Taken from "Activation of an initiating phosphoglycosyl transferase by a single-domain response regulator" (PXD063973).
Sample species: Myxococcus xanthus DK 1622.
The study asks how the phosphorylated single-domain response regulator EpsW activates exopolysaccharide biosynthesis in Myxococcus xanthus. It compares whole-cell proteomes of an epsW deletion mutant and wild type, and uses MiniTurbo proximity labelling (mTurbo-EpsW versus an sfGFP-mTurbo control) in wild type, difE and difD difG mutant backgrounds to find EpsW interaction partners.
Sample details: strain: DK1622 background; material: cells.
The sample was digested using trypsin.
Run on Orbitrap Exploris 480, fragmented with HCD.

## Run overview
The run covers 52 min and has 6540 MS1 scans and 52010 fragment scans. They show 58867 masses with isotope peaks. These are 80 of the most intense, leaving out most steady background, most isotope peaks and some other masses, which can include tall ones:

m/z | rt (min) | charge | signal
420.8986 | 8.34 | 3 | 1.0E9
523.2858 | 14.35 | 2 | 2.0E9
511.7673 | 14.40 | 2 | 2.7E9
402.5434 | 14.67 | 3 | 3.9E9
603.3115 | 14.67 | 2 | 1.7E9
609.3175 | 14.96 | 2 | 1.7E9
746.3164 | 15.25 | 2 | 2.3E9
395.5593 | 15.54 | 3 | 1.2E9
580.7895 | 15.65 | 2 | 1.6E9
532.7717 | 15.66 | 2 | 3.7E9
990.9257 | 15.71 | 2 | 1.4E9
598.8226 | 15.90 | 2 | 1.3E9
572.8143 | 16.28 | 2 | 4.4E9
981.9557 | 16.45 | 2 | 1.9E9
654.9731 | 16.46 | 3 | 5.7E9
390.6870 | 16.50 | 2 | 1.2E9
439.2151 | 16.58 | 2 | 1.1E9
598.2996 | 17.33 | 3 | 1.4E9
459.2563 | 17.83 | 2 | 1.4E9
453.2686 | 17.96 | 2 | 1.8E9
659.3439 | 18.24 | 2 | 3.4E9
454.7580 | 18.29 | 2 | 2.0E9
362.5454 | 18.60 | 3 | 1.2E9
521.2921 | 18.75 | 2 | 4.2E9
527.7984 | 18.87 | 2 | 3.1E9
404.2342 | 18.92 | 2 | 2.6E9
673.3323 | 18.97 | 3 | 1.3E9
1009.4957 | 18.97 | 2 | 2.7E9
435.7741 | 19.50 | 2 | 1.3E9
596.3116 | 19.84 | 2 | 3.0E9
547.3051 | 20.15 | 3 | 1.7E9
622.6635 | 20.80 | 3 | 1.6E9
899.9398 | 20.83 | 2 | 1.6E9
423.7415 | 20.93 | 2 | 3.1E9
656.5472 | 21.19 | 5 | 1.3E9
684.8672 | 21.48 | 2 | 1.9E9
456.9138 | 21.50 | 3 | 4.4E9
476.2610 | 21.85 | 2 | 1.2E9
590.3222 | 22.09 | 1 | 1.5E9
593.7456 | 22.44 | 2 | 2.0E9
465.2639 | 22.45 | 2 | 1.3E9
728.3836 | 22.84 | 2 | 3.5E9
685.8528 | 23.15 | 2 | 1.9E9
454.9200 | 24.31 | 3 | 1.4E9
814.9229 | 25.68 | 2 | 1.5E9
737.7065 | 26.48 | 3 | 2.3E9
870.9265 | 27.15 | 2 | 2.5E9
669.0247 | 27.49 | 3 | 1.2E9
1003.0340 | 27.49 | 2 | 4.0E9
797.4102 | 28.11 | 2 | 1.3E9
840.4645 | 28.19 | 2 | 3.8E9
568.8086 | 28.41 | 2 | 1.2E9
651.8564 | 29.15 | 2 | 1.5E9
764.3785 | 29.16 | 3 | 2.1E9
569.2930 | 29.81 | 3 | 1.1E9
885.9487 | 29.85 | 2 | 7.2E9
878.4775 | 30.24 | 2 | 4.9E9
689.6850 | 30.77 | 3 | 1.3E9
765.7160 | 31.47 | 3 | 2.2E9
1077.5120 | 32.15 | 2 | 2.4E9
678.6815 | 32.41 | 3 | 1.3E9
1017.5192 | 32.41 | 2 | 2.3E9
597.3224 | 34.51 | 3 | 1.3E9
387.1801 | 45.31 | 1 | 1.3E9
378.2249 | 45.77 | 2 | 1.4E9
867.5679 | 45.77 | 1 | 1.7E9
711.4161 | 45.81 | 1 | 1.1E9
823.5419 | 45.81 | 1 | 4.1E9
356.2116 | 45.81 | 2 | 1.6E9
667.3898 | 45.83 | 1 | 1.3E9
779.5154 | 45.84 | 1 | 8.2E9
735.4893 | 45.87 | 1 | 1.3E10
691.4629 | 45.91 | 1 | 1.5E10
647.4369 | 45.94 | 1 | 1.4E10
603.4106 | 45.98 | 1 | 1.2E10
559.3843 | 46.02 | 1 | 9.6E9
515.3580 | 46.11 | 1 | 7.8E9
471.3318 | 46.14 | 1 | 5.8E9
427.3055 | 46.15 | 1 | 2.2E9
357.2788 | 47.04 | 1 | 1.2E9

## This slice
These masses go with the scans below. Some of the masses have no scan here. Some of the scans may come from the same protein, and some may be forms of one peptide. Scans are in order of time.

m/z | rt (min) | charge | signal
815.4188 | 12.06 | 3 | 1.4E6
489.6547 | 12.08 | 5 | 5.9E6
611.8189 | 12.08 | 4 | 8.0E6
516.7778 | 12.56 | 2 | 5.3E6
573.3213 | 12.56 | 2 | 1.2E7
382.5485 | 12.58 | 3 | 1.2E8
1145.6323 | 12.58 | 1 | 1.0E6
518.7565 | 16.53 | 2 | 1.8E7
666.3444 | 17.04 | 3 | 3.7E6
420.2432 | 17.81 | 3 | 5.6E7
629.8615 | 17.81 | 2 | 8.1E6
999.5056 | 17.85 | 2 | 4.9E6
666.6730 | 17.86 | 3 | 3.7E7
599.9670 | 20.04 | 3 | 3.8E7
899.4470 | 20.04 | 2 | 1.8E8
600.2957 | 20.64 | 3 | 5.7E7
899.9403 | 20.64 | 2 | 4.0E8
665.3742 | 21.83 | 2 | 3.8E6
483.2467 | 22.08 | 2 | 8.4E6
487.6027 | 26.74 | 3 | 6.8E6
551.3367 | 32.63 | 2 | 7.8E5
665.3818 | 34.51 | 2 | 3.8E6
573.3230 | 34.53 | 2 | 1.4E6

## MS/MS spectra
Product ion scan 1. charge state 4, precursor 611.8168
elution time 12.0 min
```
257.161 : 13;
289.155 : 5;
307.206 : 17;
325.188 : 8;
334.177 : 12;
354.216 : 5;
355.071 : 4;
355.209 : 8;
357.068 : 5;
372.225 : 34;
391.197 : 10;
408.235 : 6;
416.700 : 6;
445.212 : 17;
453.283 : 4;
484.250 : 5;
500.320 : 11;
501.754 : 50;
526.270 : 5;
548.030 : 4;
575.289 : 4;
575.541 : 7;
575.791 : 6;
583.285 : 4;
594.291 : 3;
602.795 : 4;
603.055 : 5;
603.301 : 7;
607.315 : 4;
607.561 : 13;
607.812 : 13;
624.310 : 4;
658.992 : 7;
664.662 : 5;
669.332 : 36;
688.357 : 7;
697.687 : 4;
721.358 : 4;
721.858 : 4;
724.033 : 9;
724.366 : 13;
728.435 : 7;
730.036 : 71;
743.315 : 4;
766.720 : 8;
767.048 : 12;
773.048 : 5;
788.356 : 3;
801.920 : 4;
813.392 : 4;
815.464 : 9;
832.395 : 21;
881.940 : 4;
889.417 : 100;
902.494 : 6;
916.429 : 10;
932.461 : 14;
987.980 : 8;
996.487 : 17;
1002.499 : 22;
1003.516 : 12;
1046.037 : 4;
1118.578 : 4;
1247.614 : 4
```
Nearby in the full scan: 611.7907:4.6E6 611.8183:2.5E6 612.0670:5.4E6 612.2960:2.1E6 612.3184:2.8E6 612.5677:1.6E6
Candidate peptides:
#1 KQPVQTC[+57.0215]NLKEDTSSDIKPGAK: near certain, 99%
Peak annotations:
ion	m/z
b2	257.16
y6++	307.21
int(QPV)	325.19
b3	354.22
y4	372.23
y8++	408.24
b4	453.28
y5	500.32
b9-H2O++	526.27
precursor-H2O++++	607.32
precursor-NH3++++	607.56
precursor-NH3++++ iso1	607.81
y12++	624.31
y18+++	664.66
y13++	688.36
y19+++	697.69
b12++	721.36
b12++ iso1	721.86
b19+++	724.03
b19+++ iso1	724.37
y7	728.44
y20+++	730.04
b21+++	766.72
b21+++ iso1	767.05
y15++	801.92
y8	815.46
y16++	881.94
y9	902.49
b16++	916.43
y17++	932.46
y18-NH3++	987.98
y18++	996.49
y11	1118.58
y12	1247.61
Probable co-eluting peptide: GYIGYGQEHAK (2+), giving b3 334.18, y3 355.21, b4 391.20, y4 484.25, y6 669.33, y7 832.40, y8 889.42, y9 1002.50

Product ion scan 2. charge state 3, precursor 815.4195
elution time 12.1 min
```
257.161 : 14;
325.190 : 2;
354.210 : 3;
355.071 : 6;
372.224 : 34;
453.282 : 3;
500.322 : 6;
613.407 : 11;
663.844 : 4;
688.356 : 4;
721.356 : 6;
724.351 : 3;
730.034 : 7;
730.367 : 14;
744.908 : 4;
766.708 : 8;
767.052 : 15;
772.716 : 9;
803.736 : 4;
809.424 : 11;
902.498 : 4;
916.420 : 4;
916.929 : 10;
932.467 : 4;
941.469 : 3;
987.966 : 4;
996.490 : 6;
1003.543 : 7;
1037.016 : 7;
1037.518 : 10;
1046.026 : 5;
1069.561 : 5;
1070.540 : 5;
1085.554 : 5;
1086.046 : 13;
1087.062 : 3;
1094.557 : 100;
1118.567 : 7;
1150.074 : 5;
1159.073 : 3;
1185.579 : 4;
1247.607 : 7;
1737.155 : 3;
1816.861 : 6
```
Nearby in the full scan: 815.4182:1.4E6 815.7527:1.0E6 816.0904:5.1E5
The same neutral mass as scan 1, in a different charge state and at about the same time. Shared peaks include scan 1's y5, y9, y11, y12, y13++, y17++, y18++ and y20+++.
Candidate peptides:
#1 KQPVQTC[+57.0215]NLKEDTSSDIKPGAK: near certain, 99%
Peak annotations:
ion	m/z
b2	257.16
int(QPV)	325.19
b3	354.21
y4	372.22
b4	453.28
y5	500.32
y6	613.41
b11++	663.84
y13++	688.36
b12++	721.36
y20+++	730.03
y20+++ iso1	730.37
y14++	744.91
precursor-H2O+++	809.42
y9	902.50
b16++	916.42
y17++	932.47
y18-NH3++	987.97
y18++	996.49
y10	1003.54
b18++	1037.02
y19-NH3++	1037.52
y19++	1046.03
b9	1069.56
b19++	1085.55
y20-NH3++	1086.05
y20++	1094.56
y11	1118.57
y21-NH3++	1150.07
y12	1247.61

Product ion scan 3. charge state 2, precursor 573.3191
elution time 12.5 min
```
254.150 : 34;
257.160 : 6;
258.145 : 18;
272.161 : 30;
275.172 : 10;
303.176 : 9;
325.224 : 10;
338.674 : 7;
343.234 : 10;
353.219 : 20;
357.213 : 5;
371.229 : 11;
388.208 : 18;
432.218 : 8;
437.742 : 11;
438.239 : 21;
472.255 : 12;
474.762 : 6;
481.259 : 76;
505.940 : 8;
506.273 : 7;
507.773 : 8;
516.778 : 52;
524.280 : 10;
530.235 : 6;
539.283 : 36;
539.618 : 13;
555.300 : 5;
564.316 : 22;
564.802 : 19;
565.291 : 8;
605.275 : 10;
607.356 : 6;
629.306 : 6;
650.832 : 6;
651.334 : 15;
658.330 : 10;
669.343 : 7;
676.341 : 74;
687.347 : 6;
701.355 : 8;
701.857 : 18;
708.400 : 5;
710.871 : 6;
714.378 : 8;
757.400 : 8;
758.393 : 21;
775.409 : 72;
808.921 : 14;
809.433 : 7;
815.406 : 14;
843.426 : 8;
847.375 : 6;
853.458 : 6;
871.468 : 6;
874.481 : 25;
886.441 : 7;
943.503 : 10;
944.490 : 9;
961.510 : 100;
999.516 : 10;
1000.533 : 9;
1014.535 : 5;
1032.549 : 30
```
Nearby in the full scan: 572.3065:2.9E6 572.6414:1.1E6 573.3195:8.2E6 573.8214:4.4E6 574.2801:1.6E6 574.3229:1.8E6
Candidate peptides:
#1 LASVVHTYQK: near certain, 99%
Peak annotations:
ion	m/z
b3-H2O	254.15
y2-H2O	257.16
y2-NH3	258.15
b3	272.16
y2	275.17
y5++	338.67
a4	343.23
b4-H2O	353.22
int(ASVV)	357.21
b4	371.23
y6++	388.21
y7++	437.74
y3	438.24
y8-H2O++	472.26
y8++	481.26
y9-H2O++	507.77
y9++	516.78
int(HTYQ)	530.24
y4	539.28
precursor-H2O++	564.32
precursor-NH3++	564.80
b6	607.36
y5-H2O	658.33
y5	676.34
b7	708.40
y6-H2O	757.40
y6	775.41
b8-H2O	853.46
b8	871.47
y7	874.48
y8-H2O	943.50
y8-NH3	944.49
y8	961.51
y9-H2O	1014.54
y9	1032.55

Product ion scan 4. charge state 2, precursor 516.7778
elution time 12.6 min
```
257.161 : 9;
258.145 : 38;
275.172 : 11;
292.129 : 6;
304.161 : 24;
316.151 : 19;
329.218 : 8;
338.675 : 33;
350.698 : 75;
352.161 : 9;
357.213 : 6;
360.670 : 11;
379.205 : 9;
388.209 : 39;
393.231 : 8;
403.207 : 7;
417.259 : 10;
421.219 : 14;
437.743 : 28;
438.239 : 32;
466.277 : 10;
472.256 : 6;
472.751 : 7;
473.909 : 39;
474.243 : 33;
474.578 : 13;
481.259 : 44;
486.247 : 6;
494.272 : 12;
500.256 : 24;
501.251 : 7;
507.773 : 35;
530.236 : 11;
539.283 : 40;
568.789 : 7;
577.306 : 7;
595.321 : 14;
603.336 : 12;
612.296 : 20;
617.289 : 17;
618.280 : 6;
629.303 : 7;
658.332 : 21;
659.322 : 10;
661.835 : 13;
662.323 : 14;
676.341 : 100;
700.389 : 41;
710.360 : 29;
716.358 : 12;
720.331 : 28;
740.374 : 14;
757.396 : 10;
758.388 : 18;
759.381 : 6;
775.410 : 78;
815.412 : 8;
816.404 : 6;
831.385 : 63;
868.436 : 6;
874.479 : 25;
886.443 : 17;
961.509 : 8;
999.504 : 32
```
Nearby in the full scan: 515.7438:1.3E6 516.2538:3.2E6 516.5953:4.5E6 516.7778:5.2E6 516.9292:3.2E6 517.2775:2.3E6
Compared with scan 3, the neutral mass is about 113.08 Da lighter. The two peak together, so the shorter may have broken off the longer in the ion source. The peaks in common include that scan's y5, y5++, y6, y6++, y7, y7++, y8 and y8++. Moved by the same mass: that scan's b4 to 258.15 (b3 here), b6 to 494.27 (b5 here), b7 to 595.32 (b6 here), b8 to 758.39 (b7 here).
Candidate peptides:
#1 ASVVHTYQK: near certain, 99%
Peak annotations:
ion	m/z
y2-H2O	257.16
b3	258.15
y2	275.17
int(YQ)	292.13
a4	329.22
y5++	338.68
b4	357.21
y6-H2O++	379.21
y6++	388.21
y7++	437.74
y3	438.24
a5	466.28
y8-H2O++	472.26
y8-NH3++	472.75
y8++	481.26
b5	494.27
precursor-H2O++	507.77
int(HTYQ)	530.24
y4	539.28
b6-H2O	577.31
b6	595.32
y5-H2O	658.33
y5-NH3	659.32
y5	676.34
b7-H2O	740.37
y6-H2O	757.40
b7	758.39
y6	775.41
b8-H2O	868.44
y7	874.48
b8	886.44
y8	961.51

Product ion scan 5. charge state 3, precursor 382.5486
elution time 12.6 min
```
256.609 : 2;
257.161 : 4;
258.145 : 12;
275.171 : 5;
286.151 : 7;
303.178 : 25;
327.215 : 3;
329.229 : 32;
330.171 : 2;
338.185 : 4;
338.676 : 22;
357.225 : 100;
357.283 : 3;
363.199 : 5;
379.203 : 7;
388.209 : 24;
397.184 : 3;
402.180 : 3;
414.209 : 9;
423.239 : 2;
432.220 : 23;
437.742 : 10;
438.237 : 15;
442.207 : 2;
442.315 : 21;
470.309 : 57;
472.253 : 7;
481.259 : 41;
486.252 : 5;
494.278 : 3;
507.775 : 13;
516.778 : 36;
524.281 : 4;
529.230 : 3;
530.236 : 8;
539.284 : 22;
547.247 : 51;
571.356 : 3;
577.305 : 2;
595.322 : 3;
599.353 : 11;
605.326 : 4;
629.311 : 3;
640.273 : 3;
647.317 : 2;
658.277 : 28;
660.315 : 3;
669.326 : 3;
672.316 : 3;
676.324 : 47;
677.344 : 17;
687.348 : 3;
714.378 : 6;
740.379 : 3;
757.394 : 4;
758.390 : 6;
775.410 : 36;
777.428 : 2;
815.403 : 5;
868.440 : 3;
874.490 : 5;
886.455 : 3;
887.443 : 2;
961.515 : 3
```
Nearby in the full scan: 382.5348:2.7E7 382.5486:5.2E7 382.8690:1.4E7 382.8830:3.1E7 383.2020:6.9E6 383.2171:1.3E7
Same neutral mass as scan 3, in a different charge state and at about the same time. Shared peaks include scan 3's y5++, y6, y6++, y7, y7++, y8, y8++ and y9++.
Candidate peptides:
#1 LASVVHTYQK: near certain, 99%
Peak annotations:
ion	m/z
y2-H2O	257.16
y2-NH3	258.15
y2	275.17
int(VHT)	338.19
y5++	338.68
y6-H2O++	379.20
y6++	388.21
int(HTY)	402.18
int(SVVH)	423.24
y7++	437.74
y3	438.24
y8-H2O++	472.25
y8++	481.26
y9-H2O++	507.78
y9++	516.78
int(HTYQ)	530.24
y4	539.28
y6-H2O	757.39
y6-NH3	758.39
y6	775.41
y7	874.49
y8	961.52

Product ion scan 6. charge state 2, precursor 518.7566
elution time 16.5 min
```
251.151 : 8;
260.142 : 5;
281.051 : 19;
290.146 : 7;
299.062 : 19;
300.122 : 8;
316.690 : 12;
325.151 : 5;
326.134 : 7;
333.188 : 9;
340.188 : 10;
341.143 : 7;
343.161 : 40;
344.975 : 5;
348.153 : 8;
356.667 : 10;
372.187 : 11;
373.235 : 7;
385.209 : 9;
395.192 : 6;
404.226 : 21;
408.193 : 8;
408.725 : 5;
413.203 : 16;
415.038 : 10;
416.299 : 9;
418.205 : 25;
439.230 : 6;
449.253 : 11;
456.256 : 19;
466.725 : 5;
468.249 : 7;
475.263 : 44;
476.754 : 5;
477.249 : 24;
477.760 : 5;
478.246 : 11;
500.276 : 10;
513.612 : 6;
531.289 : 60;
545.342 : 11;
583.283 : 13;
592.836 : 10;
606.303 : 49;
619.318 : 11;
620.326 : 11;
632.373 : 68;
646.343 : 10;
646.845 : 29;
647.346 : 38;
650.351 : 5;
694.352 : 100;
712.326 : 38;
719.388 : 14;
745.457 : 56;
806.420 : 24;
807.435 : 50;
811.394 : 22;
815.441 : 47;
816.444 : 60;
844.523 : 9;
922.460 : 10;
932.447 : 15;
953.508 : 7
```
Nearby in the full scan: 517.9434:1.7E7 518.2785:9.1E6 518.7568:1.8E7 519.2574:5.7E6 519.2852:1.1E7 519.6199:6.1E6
Candidate peptides:
#1 ETSLMAAASR: near certain, 99%
Peak annotations:
ion	m/z
b3-H2O	300.12
y3	333.19
y4	404.23
b4-H2O	413.20
y5	475.26
y6	606.30
y7	719.39
y8	806.42
Probable co-eluting peptide: KQDPNEVISEIKR (3+), giving b3 372.19, y3 416.30, y4 545.34, b5 583.28, y5 632.37, b6 712.33, y6 745.46, b7 811.39, y7 844.52

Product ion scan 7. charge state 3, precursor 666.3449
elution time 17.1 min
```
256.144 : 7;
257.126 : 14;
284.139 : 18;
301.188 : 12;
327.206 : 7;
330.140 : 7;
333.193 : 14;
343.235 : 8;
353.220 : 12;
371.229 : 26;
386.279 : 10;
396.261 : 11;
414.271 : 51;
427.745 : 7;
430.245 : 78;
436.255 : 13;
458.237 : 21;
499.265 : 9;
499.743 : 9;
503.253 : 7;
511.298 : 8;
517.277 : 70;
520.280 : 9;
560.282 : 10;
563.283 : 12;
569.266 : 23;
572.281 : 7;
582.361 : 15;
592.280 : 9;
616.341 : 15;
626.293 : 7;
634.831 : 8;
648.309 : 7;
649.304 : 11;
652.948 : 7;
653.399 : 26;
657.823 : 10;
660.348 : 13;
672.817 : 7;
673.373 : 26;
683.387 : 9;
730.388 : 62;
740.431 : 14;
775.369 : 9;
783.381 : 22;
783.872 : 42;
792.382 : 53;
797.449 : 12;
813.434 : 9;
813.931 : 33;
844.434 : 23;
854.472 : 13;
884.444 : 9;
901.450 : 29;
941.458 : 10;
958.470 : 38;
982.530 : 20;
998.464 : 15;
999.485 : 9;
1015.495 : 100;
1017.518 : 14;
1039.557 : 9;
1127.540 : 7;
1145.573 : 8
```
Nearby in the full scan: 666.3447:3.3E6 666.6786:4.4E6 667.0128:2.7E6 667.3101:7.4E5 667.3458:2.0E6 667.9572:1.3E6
Candidate peptides:
#1 AKTLPAASGGQGGGNGGVSPWK: near certain, 99%
Peak annotations:
ion	m/z
int(PW-CO)	256.14
int(PW)	284.14
b3	301.19
b7++	327.21
int(SGGQ)	330.14
y2	333.19
int(KTL)	343.24
int(LPAA)	353.22
a4	386.28
b4-H2O	396.26
b4	414.27
b10++	427.75
y3	430.25
y4-H2O	499.27
y11-NH3++	499.74
y4	517.28
b12++	520.28
y12-H2O++	563.28
y12++	572.28
b6	582.36
y13-NH3++	592.28
y5	616.34
b7	653.40
precursor-H2O+++	660.35
y15++	672.82
y6	673.37
y7	730.39
b8	740.43
y18-H2O++	783.38
y18-NH3++	783.87
y18++	792.38
b9	797.45
y8	844.43
b10	854.47
y9	901.45
y10-NH3	941.46
y10	958.47
b11	982.53
y11-NH3	998.46
y11	1015.50
b12	1039.56

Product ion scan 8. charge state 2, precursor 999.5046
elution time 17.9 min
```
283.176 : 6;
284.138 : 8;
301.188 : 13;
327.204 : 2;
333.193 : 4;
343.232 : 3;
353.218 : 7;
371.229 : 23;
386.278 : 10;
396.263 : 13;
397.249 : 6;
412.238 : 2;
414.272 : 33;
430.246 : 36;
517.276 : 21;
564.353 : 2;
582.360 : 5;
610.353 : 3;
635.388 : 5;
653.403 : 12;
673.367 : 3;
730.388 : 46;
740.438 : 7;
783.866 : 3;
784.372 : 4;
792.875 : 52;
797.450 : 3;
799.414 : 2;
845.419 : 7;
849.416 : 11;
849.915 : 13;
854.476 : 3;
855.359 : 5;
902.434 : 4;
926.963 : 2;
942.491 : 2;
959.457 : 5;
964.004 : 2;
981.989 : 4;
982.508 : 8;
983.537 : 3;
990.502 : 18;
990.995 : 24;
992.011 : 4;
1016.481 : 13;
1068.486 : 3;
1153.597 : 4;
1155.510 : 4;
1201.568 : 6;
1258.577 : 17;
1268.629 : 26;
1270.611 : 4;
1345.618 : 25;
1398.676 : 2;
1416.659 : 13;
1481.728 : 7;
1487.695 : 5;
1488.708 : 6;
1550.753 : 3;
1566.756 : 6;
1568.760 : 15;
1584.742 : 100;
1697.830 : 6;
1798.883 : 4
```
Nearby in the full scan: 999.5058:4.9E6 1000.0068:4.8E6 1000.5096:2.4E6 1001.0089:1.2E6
Against scan 7, the neutral mass is about 0.98 Da heavier. The peaks in common include that scan's b8, b9, b10, y2, y3, y4, y6 and y7. Moved by the same mass, divided by the ion's charge: that scan's y8 to 845.42, y9 to 902.43, y10 to 959.46, y11 to 1016.48, y18++ to 792.88.
Candidate peptides:
#1 AKTLPAASGGQGGGN[+0.9840]GGVSPWK: near certain, 99%
Peak annotations:
ion	m/z
b3-H2O	283.18
int(PW)	284.14
b3	301.19
y2	333.19
int(KTL)	343.23
int(LPAA)	353.22
a4	386.28
b4-H2O	396.26
b4-NH3	397.25
y3-H2O	412.24
b4	414.27
y3	430.25
y4	517.28
b6-H2O	564.35
b6	582.36
b7-H2O	635.39
b7	653.40
y6	673.37
y7	730.39
b8	740.44
y18-H2O++	783.87
y18-NH3++	784.37
y18++	792.88
b9	797.45
y8	845.42
y19++	849.42
y19++ iso1	849.92
b10	854.48
y9	902.43
y10	959.46
precursor-H2O++	990.50
precursor-NH3++	991.00
y11	1016.48
b14	1153.60
y13	1201.57
y14	1258.58
b15	1268.63
y15	1345.62
y16	1416.66
b18	1481.73
y17	1487.70
y17 iso1	1488.71
b19-H2O	1550.75
b19	1568.76
y18	1584.74
y19	1697.83
y20	1798.88

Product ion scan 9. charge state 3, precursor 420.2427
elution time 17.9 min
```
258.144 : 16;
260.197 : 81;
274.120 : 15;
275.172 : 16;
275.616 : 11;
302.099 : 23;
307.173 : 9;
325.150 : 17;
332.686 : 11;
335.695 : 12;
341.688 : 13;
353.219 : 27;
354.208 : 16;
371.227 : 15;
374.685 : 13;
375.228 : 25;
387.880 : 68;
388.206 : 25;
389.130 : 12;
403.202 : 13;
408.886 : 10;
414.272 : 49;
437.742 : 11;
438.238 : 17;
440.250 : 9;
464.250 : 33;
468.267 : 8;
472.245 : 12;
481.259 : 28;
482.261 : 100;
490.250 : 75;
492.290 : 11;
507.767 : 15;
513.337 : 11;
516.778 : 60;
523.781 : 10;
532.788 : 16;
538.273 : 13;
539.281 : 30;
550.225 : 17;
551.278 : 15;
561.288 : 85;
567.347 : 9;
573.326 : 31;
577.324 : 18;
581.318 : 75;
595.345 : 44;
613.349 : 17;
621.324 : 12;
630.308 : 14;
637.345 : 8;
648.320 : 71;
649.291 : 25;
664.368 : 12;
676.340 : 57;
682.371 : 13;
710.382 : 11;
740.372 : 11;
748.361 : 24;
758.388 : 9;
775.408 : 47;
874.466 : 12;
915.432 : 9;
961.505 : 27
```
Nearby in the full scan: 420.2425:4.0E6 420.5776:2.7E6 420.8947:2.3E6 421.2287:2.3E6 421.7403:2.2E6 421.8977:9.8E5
Against scan 5, the neutral mass is about 113.08 Da heavier. The peaks in common include that scan's y3, y4, y6, y6++, y7++, y8, y8++ and y9++.
Candidate peptides:
#1 LLASVVHTYQK: near certain, 99%
Peak annotations:
ion	m/z
y2-NH3	258.14
y2	275.17
int(LASV)	371.23
y6++	388.21
y7++	437.74
y3	438.24
y8-H2O++	472.25
y8++	481.26
y9-H2O++	507.77
y9++	516.78
y4	539.28
y10++	573.33
y5	676.34
y6-NH3	758.39
y6	775.41
y7	874.47
y8	961.51

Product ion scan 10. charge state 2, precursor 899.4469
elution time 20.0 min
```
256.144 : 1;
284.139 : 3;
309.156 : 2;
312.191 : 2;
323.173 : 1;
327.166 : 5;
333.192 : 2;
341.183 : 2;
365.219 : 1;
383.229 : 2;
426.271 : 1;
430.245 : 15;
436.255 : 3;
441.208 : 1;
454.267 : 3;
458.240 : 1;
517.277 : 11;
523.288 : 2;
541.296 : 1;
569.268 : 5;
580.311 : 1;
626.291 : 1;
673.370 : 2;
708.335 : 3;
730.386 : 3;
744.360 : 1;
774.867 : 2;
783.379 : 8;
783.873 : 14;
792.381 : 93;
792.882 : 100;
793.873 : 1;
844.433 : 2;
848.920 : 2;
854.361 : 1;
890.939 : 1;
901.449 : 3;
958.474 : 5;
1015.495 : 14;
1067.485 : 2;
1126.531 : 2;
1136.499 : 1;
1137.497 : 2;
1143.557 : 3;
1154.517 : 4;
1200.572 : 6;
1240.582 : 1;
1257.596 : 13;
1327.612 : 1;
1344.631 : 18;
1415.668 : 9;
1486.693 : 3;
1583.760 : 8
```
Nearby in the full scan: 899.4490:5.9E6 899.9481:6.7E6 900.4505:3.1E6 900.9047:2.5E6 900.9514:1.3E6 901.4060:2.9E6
Compared with scan 7, this peptide measures about 199.13 Da lighter. The peaks in common include that scan's y4, y6, y7, y8, y9, y10, y11 and y18++. Shifted by that mass: that scan's b6 to 383.23 (b4 here), b7 to 454.27 (b5 here), b8 to 541.30 (b6 here).
Candidate peptides:
#1 TLPAASGGQGGGNGGVSPWK: near certain, 99%
Peak annotations:
ion	m/z
int(PW-CO)	256.14
int(PW)	284.14
b3	312.19
int(PAAS)	327.17
y2	333.19
int(GVSP)	341.18
b4-H2O	365.22
b4	383.23
a5	426.27
y3	430.25
b5-H2O	436.26
int(PAASGG)	441.21
b5	454.27
y4	517.28
b6-H2O	523.29
b6	541.30
b7-H2O	580.31
y6	673.37
y16++	708.34
y7	730.39
y18-H2O++	783.38
y18-NH3++	783.87
y18++	792.38
y18++ iso1	792.88
y8	844.43
y19++	848.92
precursor-NH3++	890.94
y9	901.45
y10	958.47
y11	1015.50
y12-NH3	1126.53
y12	1143.56
y13	1200.57
y14-NH3	1240.58
y14	1257.60
y15-NH3	1327.61
y15	1344.63
y16	1415.67
y17	1486.69
y18	1583.76

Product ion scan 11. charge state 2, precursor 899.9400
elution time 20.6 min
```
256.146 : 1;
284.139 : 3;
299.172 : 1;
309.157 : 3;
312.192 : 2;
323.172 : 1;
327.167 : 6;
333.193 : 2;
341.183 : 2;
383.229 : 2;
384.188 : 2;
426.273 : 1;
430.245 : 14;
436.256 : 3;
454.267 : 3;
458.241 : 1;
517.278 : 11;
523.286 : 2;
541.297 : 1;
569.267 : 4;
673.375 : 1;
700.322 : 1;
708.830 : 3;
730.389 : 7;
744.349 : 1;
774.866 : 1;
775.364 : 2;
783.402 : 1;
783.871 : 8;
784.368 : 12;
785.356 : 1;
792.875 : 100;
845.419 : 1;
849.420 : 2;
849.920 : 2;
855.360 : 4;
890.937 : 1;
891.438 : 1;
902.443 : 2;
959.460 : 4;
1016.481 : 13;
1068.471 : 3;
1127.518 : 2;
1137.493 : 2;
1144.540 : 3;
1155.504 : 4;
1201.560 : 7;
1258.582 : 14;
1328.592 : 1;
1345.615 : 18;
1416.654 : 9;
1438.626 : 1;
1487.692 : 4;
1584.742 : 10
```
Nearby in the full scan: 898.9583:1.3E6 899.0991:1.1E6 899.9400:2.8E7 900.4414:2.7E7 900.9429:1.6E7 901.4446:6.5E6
Against scan 10, this peptide measures about 0.99 Da heavier. The peaks in common include that scan's b3, b4, b5, b6, y2, y3, y4 and y7. Shifted by that mass: scan 10's y8 to 845.42, y9 to 902.44, y10 to 959.46, y11 to 1016.48, y12 to 1144.54.
Candidate peptides:
#1 TLPAASGGQGGGN[+0.9840]GGVSPWK: near certain, 99%
Peak annotations:
ion	m/z
int(PW-CO)	256.15
int(PW)	284.14
b3	312.19
int(PAAS)	327.17
y2	333.19
int(GVSP)	341.18
b4	383.23
int(PAASG)	384.19
a5	426.27
y3	430.25
b5-H2O	436.26
b5	454.27
y4	517.28
b6-H2O	523.29
b6	541.30
y16-NH3++	700.32
y16++	708.83
y7	730.39
y17++	744.35
b9	783.40
y18-H2O++	783.87
y18-NH3++	784.37
y18++	792.88
y8	845.42
y19++	849.42
y19++ iso1	849.92
precursor-H2O++	890.94
precursor-H2O++ iso1	891.44
y9	902.44
y10	959.46
y11	1016.48
y12-NH3	1127.52
y12	1144.54
y13	1201.56
y14	1258.58
y15-NH3	1328.59
y15	1345.62
y16	1416.65
y17	1487.69
y18	1584.74

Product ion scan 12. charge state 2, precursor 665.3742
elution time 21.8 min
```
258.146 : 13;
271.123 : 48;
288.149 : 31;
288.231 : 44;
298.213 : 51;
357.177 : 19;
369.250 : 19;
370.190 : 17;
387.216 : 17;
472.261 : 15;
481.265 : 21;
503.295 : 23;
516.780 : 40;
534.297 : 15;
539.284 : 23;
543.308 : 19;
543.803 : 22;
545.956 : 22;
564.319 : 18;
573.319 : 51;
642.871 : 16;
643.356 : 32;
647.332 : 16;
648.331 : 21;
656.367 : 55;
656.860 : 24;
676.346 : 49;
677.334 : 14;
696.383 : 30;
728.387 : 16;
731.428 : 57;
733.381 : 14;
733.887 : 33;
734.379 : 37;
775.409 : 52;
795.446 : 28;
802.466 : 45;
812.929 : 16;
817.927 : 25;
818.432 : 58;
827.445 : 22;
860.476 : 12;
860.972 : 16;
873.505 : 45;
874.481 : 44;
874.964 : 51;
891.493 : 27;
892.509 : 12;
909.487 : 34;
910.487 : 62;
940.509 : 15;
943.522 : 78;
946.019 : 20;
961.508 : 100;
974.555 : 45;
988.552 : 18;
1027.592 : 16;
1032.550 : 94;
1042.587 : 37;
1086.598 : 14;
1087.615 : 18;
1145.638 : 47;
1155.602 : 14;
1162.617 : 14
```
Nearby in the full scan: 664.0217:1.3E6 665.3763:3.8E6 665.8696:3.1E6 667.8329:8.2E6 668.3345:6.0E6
Relative to scan 9, the neutral mass is about 71.03 Da heavier. The peaks in common include that scan's y4, y5, y6, y7, y8, y8++, y9++ and y10++.
Candidate peptides:
#1 ALLASVVHTYQK: very likely, 90%
Peak annotations:
ion	m/z
y2-NH3	258.15
b3	298.21
b4	369.25
y8-H2O++	472.26
y8++	481.27
y9++	516.78
y4	539.28
y10-H2O++	564.32
y10++	573.32
precursor-H2O++	656.37
precursor-NH3++	656.86
y5	676.35
y6	775.41
y7	874.48
y8	961.51
y9	1032.55
y10	1145.64

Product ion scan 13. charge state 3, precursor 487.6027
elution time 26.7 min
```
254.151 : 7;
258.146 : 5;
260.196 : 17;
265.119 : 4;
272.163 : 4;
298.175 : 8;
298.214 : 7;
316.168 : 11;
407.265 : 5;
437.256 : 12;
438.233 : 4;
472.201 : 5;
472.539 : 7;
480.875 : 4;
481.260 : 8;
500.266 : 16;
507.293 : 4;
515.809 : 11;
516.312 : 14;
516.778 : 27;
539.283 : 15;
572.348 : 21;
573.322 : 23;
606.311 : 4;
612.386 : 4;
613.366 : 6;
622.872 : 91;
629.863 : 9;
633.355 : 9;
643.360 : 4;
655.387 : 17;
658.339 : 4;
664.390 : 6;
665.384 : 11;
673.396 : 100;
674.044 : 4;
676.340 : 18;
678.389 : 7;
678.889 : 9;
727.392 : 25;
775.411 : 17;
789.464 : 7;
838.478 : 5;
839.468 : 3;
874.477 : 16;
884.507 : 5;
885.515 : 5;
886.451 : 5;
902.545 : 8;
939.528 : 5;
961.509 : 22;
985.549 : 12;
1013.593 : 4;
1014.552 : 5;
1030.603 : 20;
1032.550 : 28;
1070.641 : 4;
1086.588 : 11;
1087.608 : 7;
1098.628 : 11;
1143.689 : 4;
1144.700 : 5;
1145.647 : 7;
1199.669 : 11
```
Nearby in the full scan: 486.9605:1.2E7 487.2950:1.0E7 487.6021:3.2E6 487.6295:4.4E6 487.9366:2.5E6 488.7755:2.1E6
Against scan 12, the neutral mass is about 131.05 Da heavier. Recurring here: that scan's y6, y7, y8, y8++, y9, y9++, y10 and y10++.
Candidate peptides:
#1 MALLASVVHTYQK: near certain, 99%
Peak annotations:
ion	m/z
int(LAS-H2O)	254.15
y2-NH3	258.15
int(LAS)	272.16
int(ALL)	298.21
b3	316.17
y3	438.23
y8++	481.26
y9++	516.78
y4	539.28
y10++	573.32
y11++	629.86
y5-H2O	658.34
y12++	665.38
y5	676.34
y6	775.41
y7	874.48
y8	961.51
y9-H2O	1014.55
y9	1032.55
y10	1145.65

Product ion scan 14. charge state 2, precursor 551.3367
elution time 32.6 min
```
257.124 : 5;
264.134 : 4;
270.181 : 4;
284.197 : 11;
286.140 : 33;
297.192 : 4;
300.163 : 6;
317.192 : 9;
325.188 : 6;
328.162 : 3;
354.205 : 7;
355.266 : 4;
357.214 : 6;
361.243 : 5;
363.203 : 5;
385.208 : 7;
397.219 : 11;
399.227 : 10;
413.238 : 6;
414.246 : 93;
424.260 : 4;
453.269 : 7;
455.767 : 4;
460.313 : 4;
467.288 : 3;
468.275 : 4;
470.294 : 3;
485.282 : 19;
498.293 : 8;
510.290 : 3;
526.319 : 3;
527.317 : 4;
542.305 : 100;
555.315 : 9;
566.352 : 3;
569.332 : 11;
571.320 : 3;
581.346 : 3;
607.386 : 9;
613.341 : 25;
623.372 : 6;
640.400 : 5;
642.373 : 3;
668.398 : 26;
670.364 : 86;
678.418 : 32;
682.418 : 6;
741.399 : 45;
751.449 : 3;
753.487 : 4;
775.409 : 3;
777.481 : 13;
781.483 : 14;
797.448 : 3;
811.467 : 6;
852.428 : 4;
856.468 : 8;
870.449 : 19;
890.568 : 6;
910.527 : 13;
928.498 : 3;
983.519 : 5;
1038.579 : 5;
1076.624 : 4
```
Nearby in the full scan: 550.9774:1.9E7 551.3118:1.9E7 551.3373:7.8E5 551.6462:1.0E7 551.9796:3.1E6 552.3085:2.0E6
Candidate peptides: no reliable match

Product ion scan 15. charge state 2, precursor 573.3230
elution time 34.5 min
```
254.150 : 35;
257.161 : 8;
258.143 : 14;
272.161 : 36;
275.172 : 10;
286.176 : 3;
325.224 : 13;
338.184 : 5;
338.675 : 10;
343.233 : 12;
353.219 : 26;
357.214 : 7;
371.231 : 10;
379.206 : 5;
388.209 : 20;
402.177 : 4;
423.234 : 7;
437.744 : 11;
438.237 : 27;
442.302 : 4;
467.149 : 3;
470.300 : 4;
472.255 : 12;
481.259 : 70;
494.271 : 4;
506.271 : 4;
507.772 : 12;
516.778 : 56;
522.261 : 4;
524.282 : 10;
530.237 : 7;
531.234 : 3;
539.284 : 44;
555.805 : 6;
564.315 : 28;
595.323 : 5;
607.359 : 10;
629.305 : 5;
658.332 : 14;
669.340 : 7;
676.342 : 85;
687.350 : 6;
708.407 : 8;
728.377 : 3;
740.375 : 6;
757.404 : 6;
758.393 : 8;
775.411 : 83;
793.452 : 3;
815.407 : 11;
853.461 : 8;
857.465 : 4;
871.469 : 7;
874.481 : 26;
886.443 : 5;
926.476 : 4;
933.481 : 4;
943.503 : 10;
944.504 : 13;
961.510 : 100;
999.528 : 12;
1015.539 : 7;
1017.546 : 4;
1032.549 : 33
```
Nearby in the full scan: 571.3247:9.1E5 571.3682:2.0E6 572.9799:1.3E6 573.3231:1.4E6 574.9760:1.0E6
The same neutral mass as scan 5, in a different charge state, but 22 min later. The peaks in common include scan 5's y5++, y6, y6++, y7, y7++, y8, y8++ and y9++.
Candidate peptides:
#1 LASVVHTYQK: very likely, 90%
Peak annotations:
ion	m/z
b3-H2O	254.15
y2-H2O	257.16
y2-NH3	258.14
b3	272.16
y2	275.17
int(SVV)	286.18
int(VHT)	338.18
y5++	338.68
a4	343.23
b4-H2O	353.22
int(ASVV)	357.21
b4	371.23
y6-H2O++	379.21
y6++	388.21
int(HTY)	402.18
int(SVVH)	423.23
y7++	437.74
y3	438.24
a5	442.30
b5	470.30
y8-H2O++	472.26
y8++	481.26
y9-H2O++	507.77
y9++	516.78
y4-NH3	522.26
int(HTYQ)	530.24
y4	539.28
precursor-H2O++	564.32
b6	607.36
y5-H2O	658.33
y5	676.34
b7	708.41
y6-H2O	757.40
y6	775.41
b8-H2O	853.46
b8	871.47
y7	874.48
y8-H2O	943.50
y8	961.51
b9	999.53
y9	1032.55

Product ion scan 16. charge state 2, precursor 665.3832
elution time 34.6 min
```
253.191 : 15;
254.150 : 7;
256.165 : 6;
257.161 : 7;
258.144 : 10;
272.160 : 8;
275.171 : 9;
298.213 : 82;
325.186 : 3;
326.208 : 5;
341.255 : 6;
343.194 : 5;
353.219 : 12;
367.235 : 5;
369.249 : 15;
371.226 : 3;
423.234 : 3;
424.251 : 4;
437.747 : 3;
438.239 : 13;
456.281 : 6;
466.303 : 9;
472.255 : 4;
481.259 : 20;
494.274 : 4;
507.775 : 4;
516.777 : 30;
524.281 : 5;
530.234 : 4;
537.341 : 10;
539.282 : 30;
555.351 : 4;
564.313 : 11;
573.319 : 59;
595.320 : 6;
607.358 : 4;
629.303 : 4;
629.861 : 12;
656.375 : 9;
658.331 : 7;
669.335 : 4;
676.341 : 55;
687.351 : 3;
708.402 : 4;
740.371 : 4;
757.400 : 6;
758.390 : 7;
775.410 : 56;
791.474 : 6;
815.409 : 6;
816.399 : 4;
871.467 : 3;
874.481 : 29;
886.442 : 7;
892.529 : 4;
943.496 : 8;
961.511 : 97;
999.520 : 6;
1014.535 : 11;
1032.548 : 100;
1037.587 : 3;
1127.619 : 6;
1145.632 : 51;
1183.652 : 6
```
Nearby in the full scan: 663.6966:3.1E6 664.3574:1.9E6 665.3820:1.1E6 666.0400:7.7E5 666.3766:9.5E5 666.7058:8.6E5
Same precursor as scan 12, but 13 min later. Shared peaks include that scan's y6, y7, y8, y8++, y9, y9++, y10 and y10++.
Candidate peptides:
#1 ALLASVVHTYQK: near certain, 99%
Peak annotations:
ion	m/z
int(LAS-H2O)	254.15
y2-H2O	257.16
y2-NH3	258.14
int(LAS)	272.16
y2	275.17
b3	298.21
a4	341.26
b4	369.25
int(LASV)	371.23
int(SVVH)	423.23
y7++	437.75
y3	438.24
b5	456.28
y8-H2O++	472.26
y8++	481.26
y9-H2O++	507.78
y9++	516.78
int(HTYQ)	530.23
b6-H2O	537.34
y4	539.28
b6	555.35
y10-H2O++	564.31
y10++	573.32
y11++	629.86
precursor-H2O++	656.38
y5-H2O	658.33
y5	676.34
y6-H2O	757.40
y6-NH3	758.39
y6	775.41
b8	791.47
y7	874.48
b9	892.53
y8-H2O	943.50
y8	961.51
y9-H2O	1014.54
y9	1032.55
b10-H2O	1037.59
y10-H2O	1127.62
y10	1145.63
b11	1183.65

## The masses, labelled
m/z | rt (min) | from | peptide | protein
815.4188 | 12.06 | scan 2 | KQPVQTC[+57.0215]NLKEDTSSDIKPGAK | GAF domain-containing protein (Q1D7N6)
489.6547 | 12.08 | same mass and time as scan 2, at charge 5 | KQPVQTC[+57.0215]NLKEDTSSDIKPGAK | GAF domain-containing protein (Q1D7N6)
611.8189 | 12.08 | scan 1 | KQPVQTC[+57.0215]NLKEDTSSDIKPGAK | GAF domain-containing protein (Q1D7N6)
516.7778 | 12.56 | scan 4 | ASVVHTYQK | pccA
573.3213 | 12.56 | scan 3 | LASVVHTYQK | pccA
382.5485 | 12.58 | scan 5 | LASVVHTYQK | pccA
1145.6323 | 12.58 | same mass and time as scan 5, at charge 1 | LASVVHTYQK | pccA
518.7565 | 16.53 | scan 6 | ETSLMAAASR | GAF domain-containing protein (Q1D7N6)
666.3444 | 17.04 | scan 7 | AKTLPAASGGQGGGNGGVSPWK | pccA
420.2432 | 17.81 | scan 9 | LLASVVHTYQK | pccA
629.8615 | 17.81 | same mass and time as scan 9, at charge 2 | LLASVVHTYQK | pccA
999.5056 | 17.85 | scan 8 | AKTLPAASGGQGGGN[+0.9840]GGVSPWK | pccA
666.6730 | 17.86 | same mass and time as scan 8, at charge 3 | AKTLPAASGGQGGGN[+0.9840]GGVSPWK | pccA
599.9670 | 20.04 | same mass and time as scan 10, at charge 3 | TLPAASGGQGGGNGGVSPWK | pccA
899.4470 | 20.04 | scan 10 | TLPAASGGQGGGNGGVSPWK | pccA
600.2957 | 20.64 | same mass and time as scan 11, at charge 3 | TLPAASGGQGGGN[+0.9840]GGVSPWK | pccA
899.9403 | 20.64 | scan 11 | TLPAASGGQGGGN[+0.9840]GGVSPWK | pccA
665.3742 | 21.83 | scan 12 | ALLASVVHTYQK | pccA
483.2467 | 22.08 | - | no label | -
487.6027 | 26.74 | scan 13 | MALLASVVHTYQK | pccA
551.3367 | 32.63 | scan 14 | no label | -
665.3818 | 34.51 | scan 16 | ALLASVVHTYQK | pccA
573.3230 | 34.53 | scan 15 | LASVVHTYQK | pccA

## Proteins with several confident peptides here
- Scans 1, 2 and 6: 2 peptides of GAF domain-containing protein (MXAN_3134, Q1D7N6). These scans cover residues 70-91 and 129-138 of its 144 residues.
- Scans 3, 4, 5, 7, 8, 9, 10, 11, 12, 13, 15 and 16: 7 peptides of Propionyl-CoA carboxylase, alpha subunit (pccA, Q1DDA2). These scans cover residues 460-472 and 477-498 of its 505 residues.